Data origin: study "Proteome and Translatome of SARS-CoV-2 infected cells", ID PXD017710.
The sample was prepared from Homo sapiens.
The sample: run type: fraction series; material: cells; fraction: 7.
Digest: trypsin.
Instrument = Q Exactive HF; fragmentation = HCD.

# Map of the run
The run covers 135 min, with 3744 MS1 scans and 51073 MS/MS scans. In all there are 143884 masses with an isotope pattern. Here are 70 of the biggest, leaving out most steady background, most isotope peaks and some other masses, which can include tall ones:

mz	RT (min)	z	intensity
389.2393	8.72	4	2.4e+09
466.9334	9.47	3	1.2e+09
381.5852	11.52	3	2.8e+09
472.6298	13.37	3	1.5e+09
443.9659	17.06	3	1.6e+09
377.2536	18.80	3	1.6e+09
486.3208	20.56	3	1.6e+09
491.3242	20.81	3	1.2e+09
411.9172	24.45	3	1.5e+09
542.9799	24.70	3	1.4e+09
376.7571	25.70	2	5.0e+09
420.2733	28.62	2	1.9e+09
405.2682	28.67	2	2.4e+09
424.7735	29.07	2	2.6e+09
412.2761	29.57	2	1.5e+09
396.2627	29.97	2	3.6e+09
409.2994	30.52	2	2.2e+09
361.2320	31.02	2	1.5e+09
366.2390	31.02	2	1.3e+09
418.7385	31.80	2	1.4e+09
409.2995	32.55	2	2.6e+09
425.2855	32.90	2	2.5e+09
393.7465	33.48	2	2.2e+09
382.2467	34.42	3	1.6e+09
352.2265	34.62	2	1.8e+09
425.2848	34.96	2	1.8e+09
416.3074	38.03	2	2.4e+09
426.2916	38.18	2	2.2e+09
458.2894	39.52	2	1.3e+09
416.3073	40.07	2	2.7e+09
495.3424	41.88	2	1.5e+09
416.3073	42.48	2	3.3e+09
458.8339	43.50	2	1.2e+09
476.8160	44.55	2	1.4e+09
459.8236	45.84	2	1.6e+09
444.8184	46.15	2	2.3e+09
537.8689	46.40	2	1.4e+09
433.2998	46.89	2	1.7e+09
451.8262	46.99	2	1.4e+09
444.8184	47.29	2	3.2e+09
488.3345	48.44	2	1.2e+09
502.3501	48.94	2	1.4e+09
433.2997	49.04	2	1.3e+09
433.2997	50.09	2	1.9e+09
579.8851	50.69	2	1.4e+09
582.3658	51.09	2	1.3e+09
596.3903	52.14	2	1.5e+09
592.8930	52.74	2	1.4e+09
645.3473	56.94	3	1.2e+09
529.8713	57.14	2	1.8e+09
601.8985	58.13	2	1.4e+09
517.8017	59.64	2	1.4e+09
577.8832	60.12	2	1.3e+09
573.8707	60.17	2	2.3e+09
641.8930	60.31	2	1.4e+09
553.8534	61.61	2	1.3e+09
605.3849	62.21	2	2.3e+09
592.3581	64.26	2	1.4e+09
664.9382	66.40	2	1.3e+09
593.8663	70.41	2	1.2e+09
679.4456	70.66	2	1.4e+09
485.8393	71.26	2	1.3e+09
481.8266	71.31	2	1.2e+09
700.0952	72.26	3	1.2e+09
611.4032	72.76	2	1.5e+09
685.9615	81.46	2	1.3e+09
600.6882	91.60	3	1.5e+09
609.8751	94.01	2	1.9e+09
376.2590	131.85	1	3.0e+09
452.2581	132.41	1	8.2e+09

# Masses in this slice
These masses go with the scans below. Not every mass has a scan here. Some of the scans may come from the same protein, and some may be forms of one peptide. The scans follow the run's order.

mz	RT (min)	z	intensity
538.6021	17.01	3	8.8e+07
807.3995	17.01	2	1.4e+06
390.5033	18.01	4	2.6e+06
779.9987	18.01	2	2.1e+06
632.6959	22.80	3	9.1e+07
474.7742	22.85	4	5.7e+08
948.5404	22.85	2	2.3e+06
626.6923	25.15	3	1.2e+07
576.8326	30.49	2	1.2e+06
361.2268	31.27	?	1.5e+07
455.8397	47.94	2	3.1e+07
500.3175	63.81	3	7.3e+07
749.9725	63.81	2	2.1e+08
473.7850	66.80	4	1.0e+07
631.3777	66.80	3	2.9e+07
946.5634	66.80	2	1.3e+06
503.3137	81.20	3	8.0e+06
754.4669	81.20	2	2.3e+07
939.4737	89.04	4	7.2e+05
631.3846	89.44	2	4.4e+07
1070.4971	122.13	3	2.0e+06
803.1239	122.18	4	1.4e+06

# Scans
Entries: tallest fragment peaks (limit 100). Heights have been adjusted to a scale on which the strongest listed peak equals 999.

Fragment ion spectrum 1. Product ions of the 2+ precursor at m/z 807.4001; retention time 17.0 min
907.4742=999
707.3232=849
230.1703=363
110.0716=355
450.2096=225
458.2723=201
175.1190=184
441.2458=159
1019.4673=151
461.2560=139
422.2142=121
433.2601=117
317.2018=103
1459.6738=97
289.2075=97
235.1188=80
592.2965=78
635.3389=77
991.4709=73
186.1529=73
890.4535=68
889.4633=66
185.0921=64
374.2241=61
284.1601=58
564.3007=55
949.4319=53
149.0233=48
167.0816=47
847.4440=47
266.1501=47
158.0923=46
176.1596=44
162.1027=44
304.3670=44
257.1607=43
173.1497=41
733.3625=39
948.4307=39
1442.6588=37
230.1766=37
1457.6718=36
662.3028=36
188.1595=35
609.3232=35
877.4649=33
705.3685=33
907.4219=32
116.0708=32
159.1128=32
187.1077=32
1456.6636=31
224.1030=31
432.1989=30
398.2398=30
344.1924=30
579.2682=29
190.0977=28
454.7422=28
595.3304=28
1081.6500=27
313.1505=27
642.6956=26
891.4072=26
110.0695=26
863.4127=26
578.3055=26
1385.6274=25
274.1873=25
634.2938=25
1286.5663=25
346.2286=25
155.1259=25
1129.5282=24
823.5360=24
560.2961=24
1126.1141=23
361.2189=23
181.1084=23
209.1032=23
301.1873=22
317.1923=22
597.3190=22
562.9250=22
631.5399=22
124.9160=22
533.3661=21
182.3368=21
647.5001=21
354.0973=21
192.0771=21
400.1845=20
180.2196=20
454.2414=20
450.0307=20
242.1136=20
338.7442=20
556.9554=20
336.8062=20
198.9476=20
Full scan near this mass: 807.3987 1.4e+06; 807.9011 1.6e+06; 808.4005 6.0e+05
Proposed peptide: (tmt)-SGSMDPSGAHPSVR - secure, 99%
Assignments: 175.1190 (y1), 274.1873 (y2), 361.2189 (y3), 458.2723 (y4), 595.3304 (y5), 907.4742 (y9), 454.2414 (y9(2+)), 317.2018 (b1), 374.2241 (b2), 461.2560 (b3), 592.2965 (b4), 707.3232 (b5), 891.4072 (b7), 948.4307 (b8), 1019.4673 (b9), 158.0923 (y1-NH3), 257.1607 (y2-NH3), 344.1924 (y3-NH3), 441.2458 (y4-NH3), 578.3055 (y5-NH3), 889.4633 (y9-H2O), 890.4535 (y9-NH3), 289.2075 (a1), 346.2286 (a2), 433.2601 (a3), 564.3007 (a4), 863.4127 (a7), 991.4709 (a9), 159.1128 (int SV-CO), 167.0816 (int PS-H2O), 181.1084 (int AH-CO), 185.0921 (int PS), 187.1077 (int SV), 209.1032 (int AH), 224.1030 (int PSG-H2O), 235.1188 (int HP), 242.1136 (int PSG), 266.1501 (int PSV-H2O), 284.1601 (int PSV), 313.1505 (int PSGA), 450.2096 (int PSGAH), 110.0716 (Imm-H), 230.1703 (whole tag)

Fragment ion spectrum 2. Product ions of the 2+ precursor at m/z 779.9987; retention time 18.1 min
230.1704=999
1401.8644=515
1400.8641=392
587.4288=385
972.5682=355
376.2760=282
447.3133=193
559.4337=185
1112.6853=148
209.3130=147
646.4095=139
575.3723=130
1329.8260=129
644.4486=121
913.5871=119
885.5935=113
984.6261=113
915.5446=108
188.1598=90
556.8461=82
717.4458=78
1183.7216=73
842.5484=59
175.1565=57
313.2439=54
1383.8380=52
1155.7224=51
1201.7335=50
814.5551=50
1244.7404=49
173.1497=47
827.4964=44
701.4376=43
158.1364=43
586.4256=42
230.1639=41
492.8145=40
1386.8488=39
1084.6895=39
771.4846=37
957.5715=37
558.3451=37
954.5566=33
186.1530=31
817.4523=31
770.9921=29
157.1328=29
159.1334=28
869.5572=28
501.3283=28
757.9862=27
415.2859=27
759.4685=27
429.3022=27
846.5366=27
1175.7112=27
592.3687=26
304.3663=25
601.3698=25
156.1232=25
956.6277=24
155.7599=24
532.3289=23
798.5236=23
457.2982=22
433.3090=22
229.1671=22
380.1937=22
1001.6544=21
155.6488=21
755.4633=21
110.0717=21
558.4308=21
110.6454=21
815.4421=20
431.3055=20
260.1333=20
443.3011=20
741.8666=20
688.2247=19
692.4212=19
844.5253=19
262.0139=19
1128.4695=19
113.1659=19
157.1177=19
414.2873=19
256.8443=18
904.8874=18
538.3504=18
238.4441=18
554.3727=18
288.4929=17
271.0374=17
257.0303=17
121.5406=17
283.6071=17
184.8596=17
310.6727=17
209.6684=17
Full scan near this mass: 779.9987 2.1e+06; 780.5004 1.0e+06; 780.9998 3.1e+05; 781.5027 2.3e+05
Proposed peptide: (tmt)-K(tmt)GPTAAQAK(tmt) - secure, 99%
Assignments: 376.2760 (y1), 447.3133 (y2), 575.3723 (y3), 646.4095 (y4), 717.4458 (y5), 915.5446 (y7), 972.5682 (y8), 587.4288 (b1), 644.4486 (b2), 842.5484 (b4), 913.5871 (b5), 457.2982 (b5(2+)), 984.6261 (b6), 492.8145 (b6(2+)), 1112.6853 (b7), 556.8461 (b7(2+)), 1183.7216 (b8), 592.3687 (b8(2+)), 429.3022 (y2-H2O), 558.3451 (y3-NH3), 954.5566 (y8-H2O), 559.4337 (a1), 814.5551 (a4), 885.5935 (a5), 956.6277 (a6), 1084.6895 (a7), 1155.7224 (a8), 770.9921 (precursor-H2O(2+)), 771.4846 (precursor-NH3(2+)), 230.1704 (whole tag)

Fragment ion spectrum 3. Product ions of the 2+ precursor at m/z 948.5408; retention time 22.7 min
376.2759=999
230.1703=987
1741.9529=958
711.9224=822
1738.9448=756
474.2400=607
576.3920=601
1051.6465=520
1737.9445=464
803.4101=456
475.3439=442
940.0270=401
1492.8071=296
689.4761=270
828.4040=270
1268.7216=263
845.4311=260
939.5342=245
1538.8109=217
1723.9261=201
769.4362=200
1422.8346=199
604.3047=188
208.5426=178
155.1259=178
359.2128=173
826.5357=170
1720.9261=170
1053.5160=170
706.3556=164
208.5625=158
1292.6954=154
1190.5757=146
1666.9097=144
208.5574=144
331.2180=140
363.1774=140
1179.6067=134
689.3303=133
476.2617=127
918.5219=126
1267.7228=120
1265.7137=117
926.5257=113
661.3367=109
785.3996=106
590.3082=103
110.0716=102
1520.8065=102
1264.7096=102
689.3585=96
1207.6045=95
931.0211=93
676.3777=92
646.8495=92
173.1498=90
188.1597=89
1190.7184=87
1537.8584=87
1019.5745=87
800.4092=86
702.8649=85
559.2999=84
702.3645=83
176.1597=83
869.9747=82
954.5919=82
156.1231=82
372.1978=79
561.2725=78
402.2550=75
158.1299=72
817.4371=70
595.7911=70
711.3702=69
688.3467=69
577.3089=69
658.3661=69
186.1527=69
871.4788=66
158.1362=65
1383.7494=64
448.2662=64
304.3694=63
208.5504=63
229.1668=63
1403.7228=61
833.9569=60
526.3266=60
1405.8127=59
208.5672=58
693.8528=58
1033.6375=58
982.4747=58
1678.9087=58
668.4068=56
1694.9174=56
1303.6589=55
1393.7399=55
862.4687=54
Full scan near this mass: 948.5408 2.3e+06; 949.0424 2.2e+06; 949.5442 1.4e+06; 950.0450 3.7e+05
Proposed peptide: (tmt)-EDSQRPGAHLTVK(tmt) - secure, 99%
Assignments: 376.2759 (y1), 475.3439 (y2), 576.3920 (y3), 689.4761 (y4), 826.5357 (y5), 954.5919 (y7), 1051.6465 (y8), 526.3266 (y8(2+)), 668.4068 (y10(2+)), 1422.8346 (y11), 711.9224 (y11(2+)), 1537.8584 (y12), 769.4362 (y12(2+)), 359.2128 (b1), 474.2400 (b2), 561.2725 (b3), 689.3303 (b4), 845.4311 (b5), 1207.6045 (b9), 604.3047 (b9(2+)), 711.3702 (b11(2+)), 1520.8065 (b12), 1033.6375 (y8-H2O), 1190.7184 (y9-NH3), 1405.8127 (y11-NH3), 828.4040 (b5-NH3), 982.4747 (b7-NH3), 1053.5160 (b8-NH3), 1190.5757 (b9-NH3), 595.7911 (b9-NH3(2+)), 1303.6589 (b10-NH3), 1403.7228 (b11-H2O), 702.3645 (b11-H2O(2+)), 331.2180 (a1), 661.3367 (a4), 817.4371 (a5), 1179.6067 (a9), 1492.8071 (a12), 939.5342 (precursor-H2O(2+)), 940.0270 (precursor-NH3(2+)), 363.1774 (int PGAH), 372.1978 (int SQR), 476.2617 (int PGAHL), 577.3089 (int PGAHLT), 110.0716 (Imm-H), 230.1703 (whole tag), 702.8649 (b11-H2O(2+) M+1)

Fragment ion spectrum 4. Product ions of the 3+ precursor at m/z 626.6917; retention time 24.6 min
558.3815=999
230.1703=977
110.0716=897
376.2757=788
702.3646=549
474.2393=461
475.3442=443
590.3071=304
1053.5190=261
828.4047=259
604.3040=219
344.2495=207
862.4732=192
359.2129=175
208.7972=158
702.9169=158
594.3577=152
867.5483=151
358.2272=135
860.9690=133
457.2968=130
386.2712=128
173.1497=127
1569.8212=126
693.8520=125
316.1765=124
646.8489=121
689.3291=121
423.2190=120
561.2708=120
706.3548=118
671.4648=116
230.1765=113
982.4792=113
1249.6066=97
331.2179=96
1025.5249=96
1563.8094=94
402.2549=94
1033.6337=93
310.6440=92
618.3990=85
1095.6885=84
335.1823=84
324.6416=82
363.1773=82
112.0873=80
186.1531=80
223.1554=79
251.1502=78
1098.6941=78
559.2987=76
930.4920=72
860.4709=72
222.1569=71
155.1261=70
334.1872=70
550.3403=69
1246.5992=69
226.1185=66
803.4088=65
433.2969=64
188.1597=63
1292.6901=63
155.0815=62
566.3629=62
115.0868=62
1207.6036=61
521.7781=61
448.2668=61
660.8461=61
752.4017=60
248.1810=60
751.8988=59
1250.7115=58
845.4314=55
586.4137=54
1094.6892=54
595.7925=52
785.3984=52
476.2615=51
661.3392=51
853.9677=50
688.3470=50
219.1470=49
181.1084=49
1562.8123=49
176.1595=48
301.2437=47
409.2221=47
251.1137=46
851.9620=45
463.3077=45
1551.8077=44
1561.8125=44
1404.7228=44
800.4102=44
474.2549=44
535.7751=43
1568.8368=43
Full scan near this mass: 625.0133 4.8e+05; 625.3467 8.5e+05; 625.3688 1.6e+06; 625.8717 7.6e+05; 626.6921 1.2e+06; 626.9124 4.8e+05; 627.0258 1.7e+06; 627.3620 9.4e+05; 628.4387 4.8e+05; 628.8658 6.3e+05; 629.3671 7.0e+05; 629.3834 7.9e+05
Relative to scan 3, this peptide measures about 18.01 Da lighter. Shared peaks include that scan's b2, b3, b4, b5, b9, b9(2+), y1 and y2. Moved by the same mass, divided by the ion's charge: that scan's b11(2+) to 702.3646, y3 to 558.3815, y4 to 671.4648, y8 to 1033.6337, y11(2+) to 702.9169.
Proposed peptide: (tmt)-EDSQRPGAHLT(-h2o)VK(tmt) - probable, 90%
Assignments: 376.2757 (y1), 475.3442 (y2), 558.3815 (y3), 671.4648 (y4), 1033.6337 (y8), 702.9169 (y11(2+)), 359.2129 (b1), 474.2393 (b2), 561.2708 (b3), 689.3291 (b4), 845.4314 (b5), 423.2190 (b5(2+)), 535.7751 (b8(2+)), 1207.6036 (b9), 604.3040 (b9(2+)), 660.8461 (b10(2+)), 702.3646 (b11(2+)), 751.8988 (b12(2+)), 828.4047 (b5-NH3), 982.4792 (b7-NH3), 1053.5190 (b8-NH3), 595.7925 (b9-NH3(2+)), 693.8520 (b11-NH3(2+)), 331.2179 (a1), 661.3392 (a4), 155.0815 (int PG), 223.1554 (int HL-CO), 226.1185 (int PGA), 251.1502 (int HL), 316.1765 (int HLT(-h2o)-H2O), 334.1872 (int HLT(-h2o)), 363.1773 (int PGAH), 476.2615 (int PGAHL), 559.2987 (int PGAHLT(-h2o)), 110.0716 (Imm-H), 112.0873 (Imm-R-NH3), 230.1703 (whole tag), 752.4017 (b12(2+) M+1)

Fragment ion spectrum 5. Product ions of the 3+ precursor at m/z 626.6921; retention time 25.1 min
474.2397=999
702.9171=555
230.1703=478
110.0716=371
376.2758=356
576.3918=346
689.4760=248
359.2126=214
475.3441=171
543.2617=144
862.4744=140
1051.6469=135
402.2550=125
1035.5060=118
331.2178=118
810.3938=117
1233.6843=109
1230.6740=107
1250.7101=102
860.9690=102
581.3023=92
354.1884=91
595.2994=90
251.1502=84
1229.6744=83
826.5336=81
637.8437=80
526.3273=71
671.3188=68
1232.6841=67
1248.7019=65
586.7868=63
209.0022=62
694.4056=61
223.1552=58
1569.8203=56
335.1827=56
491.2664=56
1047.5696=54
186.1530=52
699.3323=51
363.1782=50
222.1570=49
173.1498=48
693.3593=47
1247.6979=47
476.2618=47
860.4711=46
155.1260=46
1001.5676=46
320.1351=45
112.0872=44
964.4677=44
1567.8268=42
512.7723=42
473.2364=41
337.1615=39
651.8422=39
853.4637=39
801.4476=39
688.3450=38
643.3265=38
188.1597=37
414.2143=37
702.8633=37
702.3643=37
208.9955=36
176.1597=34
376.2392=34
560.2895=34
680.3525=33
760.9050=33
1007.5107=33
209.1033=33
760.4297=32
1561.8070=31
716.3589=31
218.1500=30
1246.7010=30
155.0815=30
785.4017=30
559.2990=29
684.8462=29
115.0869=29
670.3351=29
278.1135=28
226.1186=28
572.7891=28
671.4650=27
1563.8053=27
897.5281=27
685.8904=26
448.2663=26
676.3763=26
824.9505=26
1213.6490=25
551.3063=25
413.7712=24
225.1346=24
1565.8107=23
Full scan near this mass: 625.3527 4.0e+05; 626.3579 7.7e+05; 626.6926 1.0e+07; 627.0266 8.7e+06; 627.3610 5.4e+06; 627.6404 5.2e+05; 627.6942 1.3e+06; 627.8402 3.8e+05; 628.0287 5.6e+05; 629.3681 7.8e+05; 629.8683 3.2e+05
The same precursor as scan 4. A modification may sit on another residue here, which would move the fragments between the two sites. Recurring here: scan 4's b1, b2, b11(2+), y1, y2 and y11(2+).
Proposed peptide: (tmt)-EDS(-h2o)QRPGAHLTVK(tmt) - probable, 90%
Assignments: 376.2758 (y1), 475.3441 (y2), 576.3918 (y3), 689.4760 (y4), 826.5336 (y5), 413.7712 (y5(2+)), 1051.6469 (y8), 526.3273 (y8(2+)), 702.9171 (y11(2+)), 760.4297 (y12(2+)), 359.2126 (b1), 474.2397 (b2), 543.2617 (b3), 671.3188 (b4), 414.2143 (b5(2+)), 595.2994 (b9(2+)), 651.8422 (b10(2+)), 702.3643 (b11(2+)), 671.4650 (y4-H2O), 694.4056 (y11-NH3(2+)), 810.3938 (b5-NH3), 964.4677 (b7-NH3), 1035.5060 (b8-NH3), 586.7868 (b9-NH3(2+)), 643.3265 (b10-NH3(2+)), 693.3593 (b11-H2O(2+)), 331.2178 (a1), 155.0815 (int PG), 209.1033 (int AH), 223.1552 (int HL-CO), 226.1186 (int PGA), 251.1502 (int HL), 354.1884 (int S(-h2o)QR), 363.1782 (int PGAH), 476.2618 (int PGAHL), 110.0716 (Imm-H), 112.0872 (Imm-R-NH3), 230.1703 (whole tag), 702.8633 (b11(2+) M+1)

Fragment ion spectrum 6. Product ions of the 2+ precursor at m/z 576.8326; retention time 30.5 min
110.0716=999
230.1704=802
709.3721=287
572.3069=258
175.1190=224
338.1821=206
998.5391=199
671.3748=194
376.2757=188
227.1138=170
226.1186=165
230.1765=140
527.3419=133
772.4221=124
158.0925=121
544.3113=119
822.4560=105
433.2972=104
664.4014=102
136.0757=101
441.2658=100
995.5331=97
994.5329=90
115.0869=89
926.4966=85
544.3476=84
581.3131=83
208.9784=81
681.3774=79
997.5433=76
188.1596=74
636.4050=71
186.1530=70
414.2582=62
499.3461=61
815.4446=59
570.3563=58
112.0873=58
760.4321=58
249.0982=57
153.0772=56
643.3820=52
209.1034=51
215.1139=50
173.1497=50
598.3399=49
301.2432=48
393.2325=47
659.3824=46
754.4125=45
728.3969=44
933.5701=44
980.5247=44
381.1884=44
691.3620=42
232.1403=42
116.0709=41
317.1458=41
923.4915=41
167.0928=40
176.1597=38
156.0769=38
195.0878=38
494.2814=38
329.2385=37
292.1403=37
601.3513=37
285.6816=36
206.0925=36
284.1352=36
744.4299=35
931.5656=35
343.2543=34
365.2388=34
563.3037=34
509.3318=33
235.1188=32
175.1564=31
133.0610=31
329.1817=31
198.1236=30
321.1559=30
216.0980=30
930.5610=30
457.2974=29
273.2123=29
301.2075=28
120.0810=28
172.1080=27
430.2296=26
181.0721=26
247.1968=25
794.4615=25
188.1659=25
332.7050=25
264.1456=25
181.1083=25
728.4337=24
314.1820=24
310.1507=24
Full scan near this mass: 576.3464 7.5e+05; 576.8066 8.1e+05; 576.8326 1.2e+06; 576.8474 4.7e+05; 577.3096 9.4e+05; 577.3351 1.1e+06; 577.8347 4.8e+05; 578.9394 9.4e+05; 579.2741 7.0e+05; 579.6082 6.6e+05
Proposed peptide: (tmt)-YTSQIVGR - secure, 99%
Assignments: 175.1190 (y1), 232.1403 (y2), 659.3824 (y6), 760.4321 (y7), 393.2325 (b1), 494.2814 (b2), 581.3131 (b3), 709.3721 (b4), 822.4560 (b5), 158.0925 (y1-NH3), 215.1139 (y2-NH3), 314.1820 (y3-NH3), 563.3037 (b3-H2O), 691.3620 (b4-H2O), 365.2388 (a1), 681.3774 (a4), 794.4615 (a5), 112.0873 (Imm-R-NH3), 136.0757 (Imm-Y), 230.1704 (whole tag)

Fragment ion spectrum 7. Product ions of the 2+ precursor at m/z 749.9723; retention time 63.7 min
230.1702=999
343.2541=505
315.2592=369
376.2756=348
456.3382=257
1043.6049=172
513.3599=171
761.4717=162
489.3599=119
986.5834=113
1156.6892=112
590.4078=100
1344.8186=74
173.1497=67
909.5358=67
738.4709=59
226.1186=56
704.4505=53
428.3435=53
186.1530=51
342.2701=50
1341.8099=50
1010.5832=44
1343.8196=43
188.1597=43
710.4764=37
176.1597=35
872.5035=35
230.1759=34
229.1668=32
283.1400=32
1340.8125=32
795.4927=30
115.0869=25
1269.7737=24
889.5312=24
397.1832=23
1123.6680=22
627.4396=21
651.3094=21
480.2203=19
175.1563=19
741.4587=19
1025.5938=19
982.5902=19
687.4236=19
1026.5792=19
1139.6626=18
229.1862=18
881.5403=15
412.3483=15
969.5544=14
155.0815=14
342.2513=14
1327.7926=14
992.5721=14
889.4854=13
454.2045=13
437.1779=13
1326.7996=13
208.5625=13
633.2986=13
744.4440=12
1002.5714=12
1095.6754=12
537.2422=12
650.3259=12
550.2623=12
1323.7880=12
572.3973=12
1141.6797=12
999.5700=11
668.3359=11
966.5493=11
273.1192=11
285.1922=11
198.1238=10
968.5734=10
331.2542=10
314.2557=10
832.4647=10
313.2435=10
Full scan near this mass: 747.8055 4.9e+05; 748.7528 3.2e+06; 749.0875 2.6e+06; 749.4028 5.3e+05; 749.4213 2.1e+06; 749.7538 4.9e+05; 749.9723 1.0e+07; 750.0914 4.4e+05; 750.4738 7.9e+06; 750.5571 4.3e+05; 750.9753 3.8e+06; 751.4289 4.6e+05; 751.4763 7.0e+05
Proposed peptide: (tmt)-ILGPQGNTIK(tmt) - secure, 99%
Assignments: 376.2756 (y1), 489.3599 (y2), 590.4078 (y3), 704.4505 (y4), 761.4717 (y5), 889.5312 (y6), 986.5834 (y7), 1043.6049 (y8), 1156.6892 (y9), 343.2541 (b1), 456.3382 (b2), 513.3599 (b3), 738.4709 (b5), 795.4927 (b6), 909.5358 (b7), 1010.5832 (b8), 1123.6680 (b9), 572.3973 (y3-H2O), 687.4236 (y4-NH3), 744.4440 (y5-NH3), 872.5035 (y6-NH3), 968.5734 (y7-H2O), 969.5544 (y7-NH3), 1025.5938 (y8-H2O), 1026.5792 (y8-NH3), 1139.6626 (y9-NH3), 992.5721 (b8-H2O), 315.2592 (a1), 428.3435 (a2), 710.4764 (a5), 881.5403 (a7), 982.5902 (a8), 1095.6754 (a9), 741.4587 (precursor-NH3(2+)), 155.0815 (int GP), 198.1238 (int PQ-CO), 226.1186 (int PQ), 273.1192 (int GNT), 283.1400 (int GPQ), 397.1832 (int PQGN), 230.1702 (whole tag)

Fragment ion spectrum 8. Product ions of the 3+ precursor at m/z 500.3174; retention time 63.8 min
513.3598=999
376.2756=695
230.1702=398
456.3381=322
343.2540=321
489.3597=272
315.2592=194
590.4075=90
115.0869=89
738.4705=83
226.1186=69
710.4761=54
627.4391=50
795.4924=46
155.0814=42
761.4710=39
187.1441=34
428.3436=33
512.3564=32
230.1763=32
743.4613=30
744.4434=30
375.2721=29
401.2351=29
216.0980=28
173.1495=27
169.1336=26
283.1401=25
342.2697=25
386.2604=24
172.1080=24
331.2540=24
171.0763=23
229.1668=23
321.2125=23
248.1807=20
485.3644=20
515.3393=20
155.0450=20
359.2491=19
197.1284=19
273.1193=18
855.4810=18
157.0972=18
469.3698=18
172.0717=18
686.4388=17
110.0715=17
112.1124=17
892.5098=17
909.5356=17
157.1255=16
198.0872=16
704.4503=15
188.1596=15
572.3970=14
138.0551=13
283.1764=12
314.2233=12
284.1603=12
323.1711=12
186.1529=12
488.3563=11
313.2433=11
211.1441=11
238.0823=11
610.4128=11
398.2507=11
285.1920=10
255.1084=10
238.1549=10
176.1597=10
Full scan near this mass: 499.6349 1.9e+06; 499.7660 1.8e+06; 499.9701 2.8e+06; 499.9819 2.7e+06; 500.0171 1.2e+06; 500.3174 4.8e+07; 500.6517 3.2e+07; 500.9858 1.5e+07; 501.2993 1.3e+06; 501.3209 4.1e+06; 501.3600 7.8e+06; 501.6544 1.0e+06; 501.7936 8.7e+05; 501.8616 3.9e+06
The same neutral mass as scan 7, in a different charge state and at about the same time. The peaks in common include scan 7's b5, b6, b7, y1, y2, y3, y4 and y5.
Proposed peptide: (tmt)-ILGPQGNTIK(tmt) - secure, 99%
Assignments: 376.2756 (y1), 489.3597 (y2), 590.4075 (y3), 704.4503 (y4), 761.4710 (y5), 343.2540 (b1), 456.3381 (b2), 513.3598 (b3), 610.4128 (b4), 738.4705 (b5), 795.4924 (b6), 909.5356 (b7), 359.2491 (y1-NH3), 572.3970 (y3-H2O), 686.4388 (y4-H2O), 743.4613 (y5-H2O), 744.4434 (y5-NH3), 892.5098 (b7-NH3), 315.2592 (a1), 428.3436 (a2), 485.3644 (a3), 710.4761 (a5), 155.0814 (int GP), 172.0717 (int GN), 198.0872 (int NT-H2O), 216.0980 (int NT), 226.1186 (int PQ), 255.1084 (int GNT-H2O), 273.1193 (int GNT), 283.1401 (int GPQ), 230.1702 (whole tag)

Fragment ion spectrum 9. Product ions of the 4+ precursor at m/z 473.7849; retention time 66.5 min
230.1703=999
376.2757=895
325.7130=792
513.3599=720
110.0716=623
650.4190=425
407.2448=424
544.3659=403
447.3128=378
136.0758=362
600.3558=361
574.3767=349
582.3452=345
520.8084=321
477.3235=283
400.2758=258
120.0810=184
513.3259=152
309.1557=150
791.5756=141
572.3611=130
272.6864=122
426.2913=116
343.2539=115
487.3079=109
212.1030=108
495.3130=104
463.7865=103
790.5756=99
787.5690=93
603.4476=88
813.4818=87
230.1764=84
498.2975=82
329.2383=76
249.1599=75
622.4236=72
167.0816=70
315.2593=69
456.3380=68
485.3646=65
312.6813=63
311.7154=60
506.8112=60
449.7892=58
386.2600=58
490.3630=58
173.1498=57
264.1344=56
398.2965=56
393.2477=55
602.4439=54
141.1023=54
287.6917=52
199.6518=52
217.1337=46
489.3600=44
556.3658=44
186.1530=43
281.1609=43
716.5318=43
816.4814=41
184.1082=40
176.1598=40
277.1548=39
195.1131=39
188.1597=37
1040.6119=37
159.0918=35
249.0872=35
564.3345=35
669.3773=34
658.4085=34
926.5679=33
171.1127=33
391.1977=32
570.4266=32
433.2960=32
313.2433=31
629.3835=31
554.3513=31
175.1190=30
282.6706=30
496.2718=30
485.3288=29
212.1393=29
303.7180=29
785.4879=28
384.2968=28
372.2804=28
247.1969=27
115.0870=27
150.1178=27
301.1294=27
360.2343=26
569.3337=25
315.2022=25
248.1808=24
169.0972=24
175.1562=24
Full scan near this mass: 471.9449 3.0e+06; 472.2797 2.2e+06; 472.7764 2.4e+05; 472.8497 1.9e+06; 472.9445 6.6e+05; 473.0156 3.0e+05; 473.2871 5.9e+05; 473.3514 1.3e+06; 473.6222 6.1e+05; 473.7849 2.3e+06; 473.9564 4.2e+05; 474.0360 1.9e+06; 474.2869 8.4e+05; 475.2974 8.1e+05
Proposed peptide: (tmt)-VAIHYINPPNPAK(tmt) - secure, 99%
Assignments: 376.2757 (y1), 447.3128 (y2), 544.3659 (y3), 272.6864 (y3(2+)), 658.4085 (y4), 329.2383 (b1), 400.2758 (b2), 513.3599 (b3), 650.4190 (b4), 325.7130 (b4(2+)), 813.4818 (b5), 407.2448 (b5(2+)), 926.5679 (b6), 463.7865 (b6(2+)), 1040.6119 (b7), 520.8084 (b7(2+)), 569.3337 (b8(2+)), 372.2804 (a2), 485.3646 (a3), 622.4236 (a4), 785.4879 (a5), 141.1023 (int PA-CO), 169.0972 (int PA), 184.1082 (int NP-CO), 195.1131 (int PP), 212.1030 (int NP), 249.1599 (int YI-CO), 277.1548 (int YI), 301.1294 (int HY), 309.1557 (int NPP), 391.1977 (int YIN), 110.0716 (Imm-H), 136.0758 (Imm-Y), 230.1703 (whole tag)

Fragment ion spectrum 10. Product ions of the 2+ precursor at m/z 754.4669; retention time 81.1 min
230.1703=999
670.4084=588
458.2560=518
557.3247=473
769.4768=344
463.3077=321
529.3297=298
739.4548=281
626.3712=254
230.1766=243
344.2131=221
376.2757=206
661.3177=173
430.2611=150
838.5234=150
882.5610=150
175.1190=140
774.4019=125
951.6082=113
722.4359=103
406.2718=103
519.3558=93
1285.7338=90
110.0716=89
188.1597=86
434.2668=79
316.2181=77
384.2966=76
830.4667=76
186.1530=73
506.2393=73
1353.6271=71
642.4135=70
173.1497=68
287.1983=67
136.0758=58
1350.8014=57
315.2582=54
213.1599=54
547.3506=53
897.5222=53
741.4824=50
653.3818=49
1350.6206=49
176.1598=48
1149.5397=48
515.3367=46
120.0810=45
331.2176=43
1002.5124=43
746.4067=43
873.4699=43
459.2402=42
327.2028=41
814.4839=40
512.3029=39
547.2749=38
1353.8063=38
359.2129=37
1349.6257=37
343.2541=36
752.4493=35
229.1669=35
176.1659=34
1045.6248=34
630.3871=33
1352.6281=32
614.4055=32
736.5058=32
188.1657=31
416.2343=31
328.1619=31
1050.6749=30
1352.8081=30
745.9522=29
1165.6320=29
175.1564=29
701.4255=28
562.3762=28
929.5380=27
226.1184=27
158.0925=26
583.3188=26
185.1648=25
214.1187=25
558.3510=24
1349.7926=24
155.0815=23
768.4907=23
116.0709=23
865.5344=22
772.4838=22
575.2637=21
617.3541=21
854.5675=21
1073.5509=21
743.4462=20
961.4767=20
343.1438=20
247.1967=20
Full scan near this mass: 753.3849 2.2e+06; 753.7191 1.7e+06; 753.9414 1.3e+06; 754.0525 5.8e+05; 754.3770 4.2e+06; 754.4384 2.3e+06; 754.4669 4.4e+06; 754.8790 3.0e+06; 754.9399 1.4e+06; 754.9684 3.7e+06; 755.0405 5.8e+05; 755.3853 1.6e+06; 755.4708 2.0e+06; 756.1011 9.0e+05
Proposed peptide: (tmt)-NNVLVLYSK(tmt) - secure, 99%
Assignments: 376.2757 (y1), 463.3077 (y2), 626.3712 (y3), 739.4548 (y4), 838.5234 (y5), 951.6082 (y6), 1050.6749 (y7), 344.2131 (b1), 458.2560 (b2), 557.3247 (b3), 670.4084 (b4), 769.4768 (b5), 882.5610 (b6), 1045.6248 (b7), 653.3818 (b4-NH3), 752.4493 (b5-NH3), 865.5344 (b6-NH3), 316.2181 (a1), 430.2611 (a2), 529.3297 (a3), 642.4135 (a4), 741.4824 (a5), 854.5675 (a6), 745.9522 (precursor-NH3(2+)), 185.1648 (int VL-CO), 213.1599 (int VL), 214.1187 (int NV), 327.2028 (int NVL), 136.0758 (Imm-Y), 230.1703 (whole tag)
Likely also present: (tmt)-EGMNIVEAMER (2+, m/z 754.38): 175.1190 (y1), 416.2343 (b2), 506.2393 (y4), 547.2749 (b3), 661.3177 (b4), 774.4019 (b5), 873.4699 (b6), 961.4767 (y8), 1002.5124 (b7), 1073.5509 (b8), 1149.5397 (y10)

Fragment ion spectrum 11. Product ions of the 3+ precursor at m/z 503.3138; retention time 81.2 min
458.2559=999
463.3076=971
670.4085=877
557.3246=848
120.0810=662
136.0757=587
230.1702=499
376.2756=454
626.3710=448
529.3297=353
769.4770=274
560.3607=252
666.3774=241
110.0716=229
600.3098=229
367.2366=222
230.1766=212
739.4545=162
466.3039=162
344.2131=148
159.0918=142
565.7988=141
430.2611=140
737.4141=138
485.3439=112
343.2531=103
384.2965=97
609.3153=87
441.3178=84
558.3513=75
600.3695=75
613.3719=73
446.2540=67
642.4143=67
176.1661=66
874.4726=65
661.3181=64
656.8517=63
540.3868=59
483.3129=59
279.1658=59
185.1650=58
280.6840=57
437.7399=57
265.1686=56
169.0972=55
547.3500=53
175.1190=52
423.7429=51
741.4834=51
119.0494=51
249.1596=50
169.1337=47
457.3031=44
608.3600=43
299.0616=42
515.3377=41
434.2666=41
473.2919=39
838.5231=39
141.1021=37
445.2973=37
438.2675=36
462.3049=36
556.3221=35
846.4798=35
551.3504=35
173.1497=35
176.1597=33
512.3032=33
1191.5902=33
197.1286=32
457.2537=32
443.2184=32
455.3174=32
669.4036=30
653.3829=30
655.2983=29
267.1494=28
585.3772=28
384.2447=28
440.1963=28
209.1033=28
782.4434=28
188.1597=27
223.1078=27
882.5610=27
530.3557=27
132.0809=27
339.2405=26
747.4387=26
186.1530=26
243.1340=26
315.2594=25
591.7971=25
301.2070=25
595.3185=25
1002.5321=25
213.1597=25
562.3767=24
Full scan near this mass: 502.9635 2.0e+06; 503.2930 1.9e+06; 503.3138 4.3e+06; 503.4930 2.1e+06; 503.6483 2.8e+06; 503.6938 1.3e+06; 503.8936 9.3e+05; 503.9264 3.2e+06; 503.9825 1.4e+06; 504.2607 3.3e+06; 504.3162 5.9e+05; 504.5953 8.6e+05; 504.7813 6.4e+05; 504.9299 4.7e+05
The same neutral mass as scan 10, at another charge and at about the same time. Recurring here: scan 10's b4, b5, b6, y1, y2, y3, y4 and y5.
Proposed peptide: (tmt)-NNVLVLYSK(tmt) - secure, 99%
Assignments: 376.2756 (y1), 463.3076 (y2), 626.3710 (y3), 739.4545 (y4), 838.5231 (y5), 344.2131 (b1), 458.2559 (b2), 557.3246 (b3), 670.4085 (b4), 769.4770 (b5), 882.5610 (b6), 445.2973 (y2-H2O), 608.3600 (y3-H2O), 653.3829 (b4-NH3), 430.2611 (a2), 529.3297 (a3), 642.4143 (a4), 741.4834 (a5), 185.1650 (int VL-CO), 213.1597 (int VL), 136.0757 (Imm-Y), 230.1702 (whole tag)

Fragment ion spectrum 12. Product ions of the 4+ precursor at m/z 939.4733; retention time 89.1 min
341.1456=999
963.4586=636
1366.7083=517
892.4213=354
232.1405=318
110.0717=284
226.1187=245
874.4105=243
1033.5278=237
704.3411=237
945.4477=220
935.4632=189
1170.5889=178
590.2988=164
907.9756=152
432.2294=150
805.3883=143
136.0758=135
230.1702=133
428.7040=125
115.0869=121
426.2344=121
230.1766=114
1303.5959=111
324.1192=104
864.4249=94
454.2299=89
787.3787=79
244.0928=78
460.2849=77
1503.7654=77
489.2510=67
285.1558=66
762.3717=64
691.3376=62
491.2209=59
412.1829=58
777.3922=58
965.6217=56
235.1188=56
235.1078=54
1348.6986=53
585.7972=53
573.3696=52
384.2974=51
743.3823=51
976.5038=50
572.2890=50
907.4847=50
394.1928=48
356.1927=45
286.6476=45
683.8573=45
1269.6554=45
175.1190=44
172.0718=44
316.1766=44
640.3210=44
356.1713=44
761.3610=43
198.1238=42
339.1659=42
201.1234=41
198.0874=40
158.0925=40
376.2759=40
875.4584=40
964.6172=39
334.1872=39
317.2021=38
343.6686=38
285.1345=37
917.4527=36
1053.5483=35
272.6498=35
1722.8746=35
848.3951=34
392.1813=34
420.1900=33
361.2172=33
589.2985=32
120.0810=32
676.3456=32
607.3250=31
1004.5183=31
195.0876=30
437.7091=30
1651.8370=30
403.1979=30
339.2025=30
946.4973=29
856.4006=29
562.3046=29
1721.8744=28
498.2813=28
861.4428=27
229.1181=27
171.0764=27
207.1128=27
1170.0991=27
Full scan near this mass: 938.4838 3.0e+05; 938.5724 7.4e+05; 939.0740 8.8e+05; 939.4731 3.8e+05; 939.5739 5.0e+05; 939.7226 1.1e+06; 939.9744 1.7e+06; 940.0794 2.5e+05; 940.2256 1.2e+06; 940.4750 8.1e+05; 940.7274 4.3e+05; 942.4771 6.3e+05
Proposed peptide: (tmt)-SN(deam)GTNTSAPQDIYAVNGIAFHPVHGTLATVGSDGR - secure, 98%
Assignments: 175.1190 (y1), 232.1405 (y2), 491.2209 (y5), 691.3376 (y7), 762.3717 (y8), 875.4584 (y9), 976.5038 (y10), 1033.5278 (y11), 1170.5889 (y12), 585.7972 (y12(2+)), 1269.6554 (y13), 1366.7083 (y14), 683.8573 (y14(2+)), 1503.7654 (y15), 1721.8744 (y17), 861.4428 (y17(2+)), 946.4973 (y19(2+)), 1170.0991 (y23(2+)), 317.2021 (b1), 432.2294 (b2), 489.2510 (b3), 590.2988 (b4), 704.3411 (b5), 805.3883 (b6), 892.4213 (b7), 963.4586 (b8), 1303.5959 (b11), 158.0925 (y1-NH3), 1348.6986 (y14-H2O), 743.3823 (y15-H2O(2+)), 572.2890 (b4-H2O), 787.3787 (b6-H2O), 874.4105 (b7-H2O), 945.4477 (b8-H2O), 562.3046 (a4), 676.3456 (a5), 777.3922 (a6), 864.4249 (a7), 935.4632 (a8), 172.0718 (int NG), 195.0876 (int HG), 198.1238 (int PQ-CO), 201.1234 (int TV), 207.1128 (int YA-CO), 226.1187 (int PQ), 229.1181 (int DI), 235.1078 (int YA), 235.1188 (int HP), 244.0928 (int QD), 285.1345 (int FH), 285.1558 (int AVN), 334.1872 (int HPV), 341.1456 (int PQD), 356.1713 (int AFH), 356.1927 (int NGIA), 392.1813 (int DIY), 412.1829 (int APQD), 454.2299 (int PQDI), 110.0717 (Imm-H), 120.0810 (Imm-F), 136.0758 (Imm-Y), 230.1702 (whole tag), 1722.8746 (y17 M+1)

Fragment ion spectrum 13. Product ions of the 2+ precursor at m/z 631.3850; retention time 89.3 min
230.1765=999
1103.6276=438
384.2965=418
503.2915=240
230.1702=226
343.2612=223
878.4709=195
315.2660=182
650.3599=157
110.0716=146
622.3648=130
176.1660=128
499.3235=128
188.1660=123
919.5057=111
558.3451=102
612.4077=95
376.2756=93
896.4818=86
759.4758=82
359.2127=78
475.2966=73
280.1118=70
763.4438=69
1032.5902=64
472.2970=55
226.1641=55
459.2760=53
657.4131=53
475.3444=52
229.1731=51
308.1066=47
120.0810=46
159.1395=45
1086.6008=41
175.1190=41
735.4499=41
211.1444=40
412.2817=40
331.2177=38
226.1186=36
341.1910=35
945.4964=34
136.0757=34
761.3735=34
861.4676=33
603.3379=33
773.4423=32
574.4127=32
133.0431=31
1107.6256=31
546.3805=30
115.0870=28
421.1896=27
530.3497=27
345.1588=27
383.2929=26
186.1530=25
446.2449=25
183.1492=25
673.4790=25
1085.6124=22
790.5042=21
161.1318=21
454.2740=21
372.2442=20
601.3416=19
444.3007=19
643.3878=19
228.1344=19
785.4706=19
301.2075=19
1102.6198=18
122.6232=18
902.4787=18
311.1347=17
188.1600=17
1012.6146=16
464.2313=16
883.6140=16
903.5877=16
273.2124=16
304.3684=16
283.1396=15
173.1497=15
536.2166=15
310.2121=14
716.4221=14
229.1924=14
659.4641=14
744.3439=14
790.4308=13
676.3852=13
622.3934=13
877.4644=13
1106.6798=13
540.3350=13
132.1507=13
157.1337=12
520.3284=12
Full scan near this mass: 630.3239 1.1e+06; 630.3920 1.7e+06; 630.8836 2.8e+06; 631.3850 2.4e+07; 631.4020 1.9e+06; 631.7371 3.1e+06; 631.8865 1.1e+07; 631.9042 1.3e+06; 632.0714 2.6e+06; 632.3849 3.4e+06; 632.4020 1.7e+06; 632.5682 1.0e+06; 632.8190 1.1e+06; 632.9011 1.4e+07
Proposed peptide: no reliable match

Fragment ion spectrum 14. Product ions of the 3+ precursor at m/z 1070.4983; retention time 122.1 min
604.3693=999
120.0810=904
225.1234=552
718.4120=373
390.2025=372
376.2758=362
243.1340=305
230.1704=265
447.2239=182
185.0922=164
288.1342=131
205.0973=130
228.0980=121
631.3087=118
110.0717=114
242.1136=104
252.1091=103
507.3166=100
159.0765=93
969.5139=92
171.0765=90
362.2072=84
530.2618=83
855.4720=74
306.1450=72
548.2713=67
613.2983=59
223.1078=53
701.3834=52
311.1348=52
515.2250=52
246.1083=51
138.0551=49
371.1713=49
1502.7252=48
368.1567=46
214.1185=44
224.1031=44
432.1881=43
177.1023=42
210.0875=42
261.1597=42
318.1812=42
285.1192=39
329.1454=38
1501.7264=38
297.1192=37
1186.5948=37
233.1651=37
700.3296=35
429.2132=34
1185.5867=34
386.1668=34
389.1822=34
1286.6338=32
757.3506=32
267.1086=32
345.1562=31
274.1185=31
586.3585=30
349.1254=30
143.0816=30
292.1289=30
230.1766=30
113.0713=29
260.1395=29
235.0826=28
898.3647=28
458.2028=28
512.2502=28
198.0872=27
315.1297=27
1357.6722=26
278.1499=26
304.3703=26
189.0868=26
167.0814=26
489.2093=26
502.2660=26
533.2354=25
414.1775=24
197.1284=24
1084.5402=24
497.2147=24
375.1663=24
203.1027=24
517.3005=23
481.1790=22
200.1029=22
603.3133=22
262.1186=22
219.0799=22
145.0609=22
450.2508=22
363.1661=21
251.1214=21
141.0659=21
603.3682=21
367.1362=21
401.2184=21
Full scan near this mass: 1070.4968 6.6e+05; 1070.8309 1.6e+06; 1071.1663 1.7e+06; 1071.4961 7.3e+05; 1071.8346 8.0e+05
Proposed peptide: (ac)-SLFGTTSGFGTSGTSMFGSATTDNHNPMK(tmt) - secure, 99%
Assignments: 376.2758 (y1), 507.3166 (y2), 604.3693 (y3), 718.4120 (y4), 855.4720 (y5), 969.5139 (y6), 1084.5402 (y7), 1185.5867 (y8), 1286.6338 (y9), 1357.6722 (y10), 1501.7264 (y12), 243.1340 (b2), 390.2025 (b3), 447.2239 (b4), 548.2713 (b5), 586.3585 (y3-H2O), 701.3834 (y4-NH3), 225.1234 (b2-H2O), 429.2132 (b4-H2O), 530.2618 (b5-H2O), 631.3087 (b6-H2O), 362.2072 (a3), 141.0659 (int GT-H2O), 145.0609 (int SG), 159.0765 (int GT), 171.0765 (int TS-H2O), 177.1023 (int FG-CO), 185.0922 (int TT-H2O), 189.0868 (int TS), 203.1027 (int TT), 205.0973 (int FG), 219.0799 (int SM), 228.0980 (int TSG-H2O), 233.1651 (int LF-CO), 246.1083 (int TSG), 252.1091 (int NH), 261.1597 (int LF), 262.1186 (int GFG), 274.1185 (int SGF-H2O), 288.1342 (int FGT-H2O), 292.1289 (int SGF), 306.1450 (int FGT), 318.1812 (int LFG), 363.1661 (int GFGT), 367.1362 (int DNH), 481.1790 (int DNHN), 110.0717 (Imm-H), 120.0810 (Imm-F), 230.1704 (whole tag), 1186.5948 (y8 M+1), 1502.7252 (y12 M+1)

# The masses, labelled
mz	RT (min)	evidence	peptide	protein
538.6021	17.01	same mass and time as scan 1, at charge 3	(tmt)-SGSMDPSGAHPSVR	KHDRBS1
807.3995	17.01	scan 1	(tmt)-SGSMDPSGAHPSVR	KHDRBS1
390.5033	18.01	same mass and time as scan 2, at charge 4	(tmt)-K(tmt)GPTAAQAK(tmt)	EDF1
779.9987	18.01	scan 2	(tmt)-K(tmt)GPTAAQAK(tmt)	EDF1
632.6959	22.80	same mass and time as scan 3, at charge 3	(tmt)-EDSQRPGAHLTVK(tmt)	HNRNPA1 (or a close relative)
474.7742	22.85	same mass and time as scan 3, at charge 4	(tmt)-EDSQRPGAHLTVK(tmt)	HNRNPA1 (or a close relative)
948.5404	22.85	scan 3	(tmt)-EDSQRPGAHLTVK(tmt)	HNRNPA1 (or a close relative)
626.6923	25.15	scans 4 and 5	(tmt)-EDSQRPGAHLT(-h2o)VK(tmt)	HNRNPA1 (or a close relative)
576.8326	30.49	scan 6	(tmt)-YTSQIVGR	COPS3
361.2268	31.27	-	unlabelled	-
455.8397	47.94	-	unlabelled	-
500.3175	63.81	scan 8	(tmt)-ILGPQGNTIK(tmt)	KHDRBS1
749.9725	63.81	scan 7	(tmt)-ILGPQGNTIK(tmt)	KHDRBS1
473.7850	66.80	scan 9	(tmt)-VAIHYINPPNPAK(tmt)	RAE1
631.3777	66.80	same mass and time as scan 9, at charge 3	(tmt)-VAIHYINPPNPAK(tmt)	RAE1
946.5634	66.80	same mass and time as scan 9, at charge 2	(tmt)-VAIHYINPPNPAK(tmt)	RAE1
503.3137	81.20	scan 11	(tmt)-NNVLVLYSK(tmt)	PDIA5
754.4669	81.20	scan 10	(tmt)-NNVLVLYSK(tmt)	PDIA5
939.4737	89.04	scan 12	(tmt)-SN(deam)GTNTSAPQDIYAVNGIAFHPVHGTLATVGSDGR	RAE1
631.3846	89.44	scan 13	unlabelled	-
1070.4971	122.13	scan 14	(ac)-SLFGTTSGFGTSGTSMFGSATTDNHNPMK(tmt)	RAE1
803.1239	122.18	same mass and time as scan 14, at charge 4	(ac)-SLFGTTSGFGTSGTSMFGSATTDNHNPMK(tmt)	RAE1

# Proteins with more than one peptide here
- Scans 1, 7 and 8: 2 peptides of KH domain-containing, RNA-binding, signal transduction-associated protein 1 (KHDRBS1, Q07666). These scans cover residues 18-31 and 176-185 of its 443 residues.
- Scans 9, 12 and 14: 3 peptides of mRNA export factor RAE1 (RAE1, P78406). These scans cover residues 2-30, 240-252 and 262-296 of its 368 residues.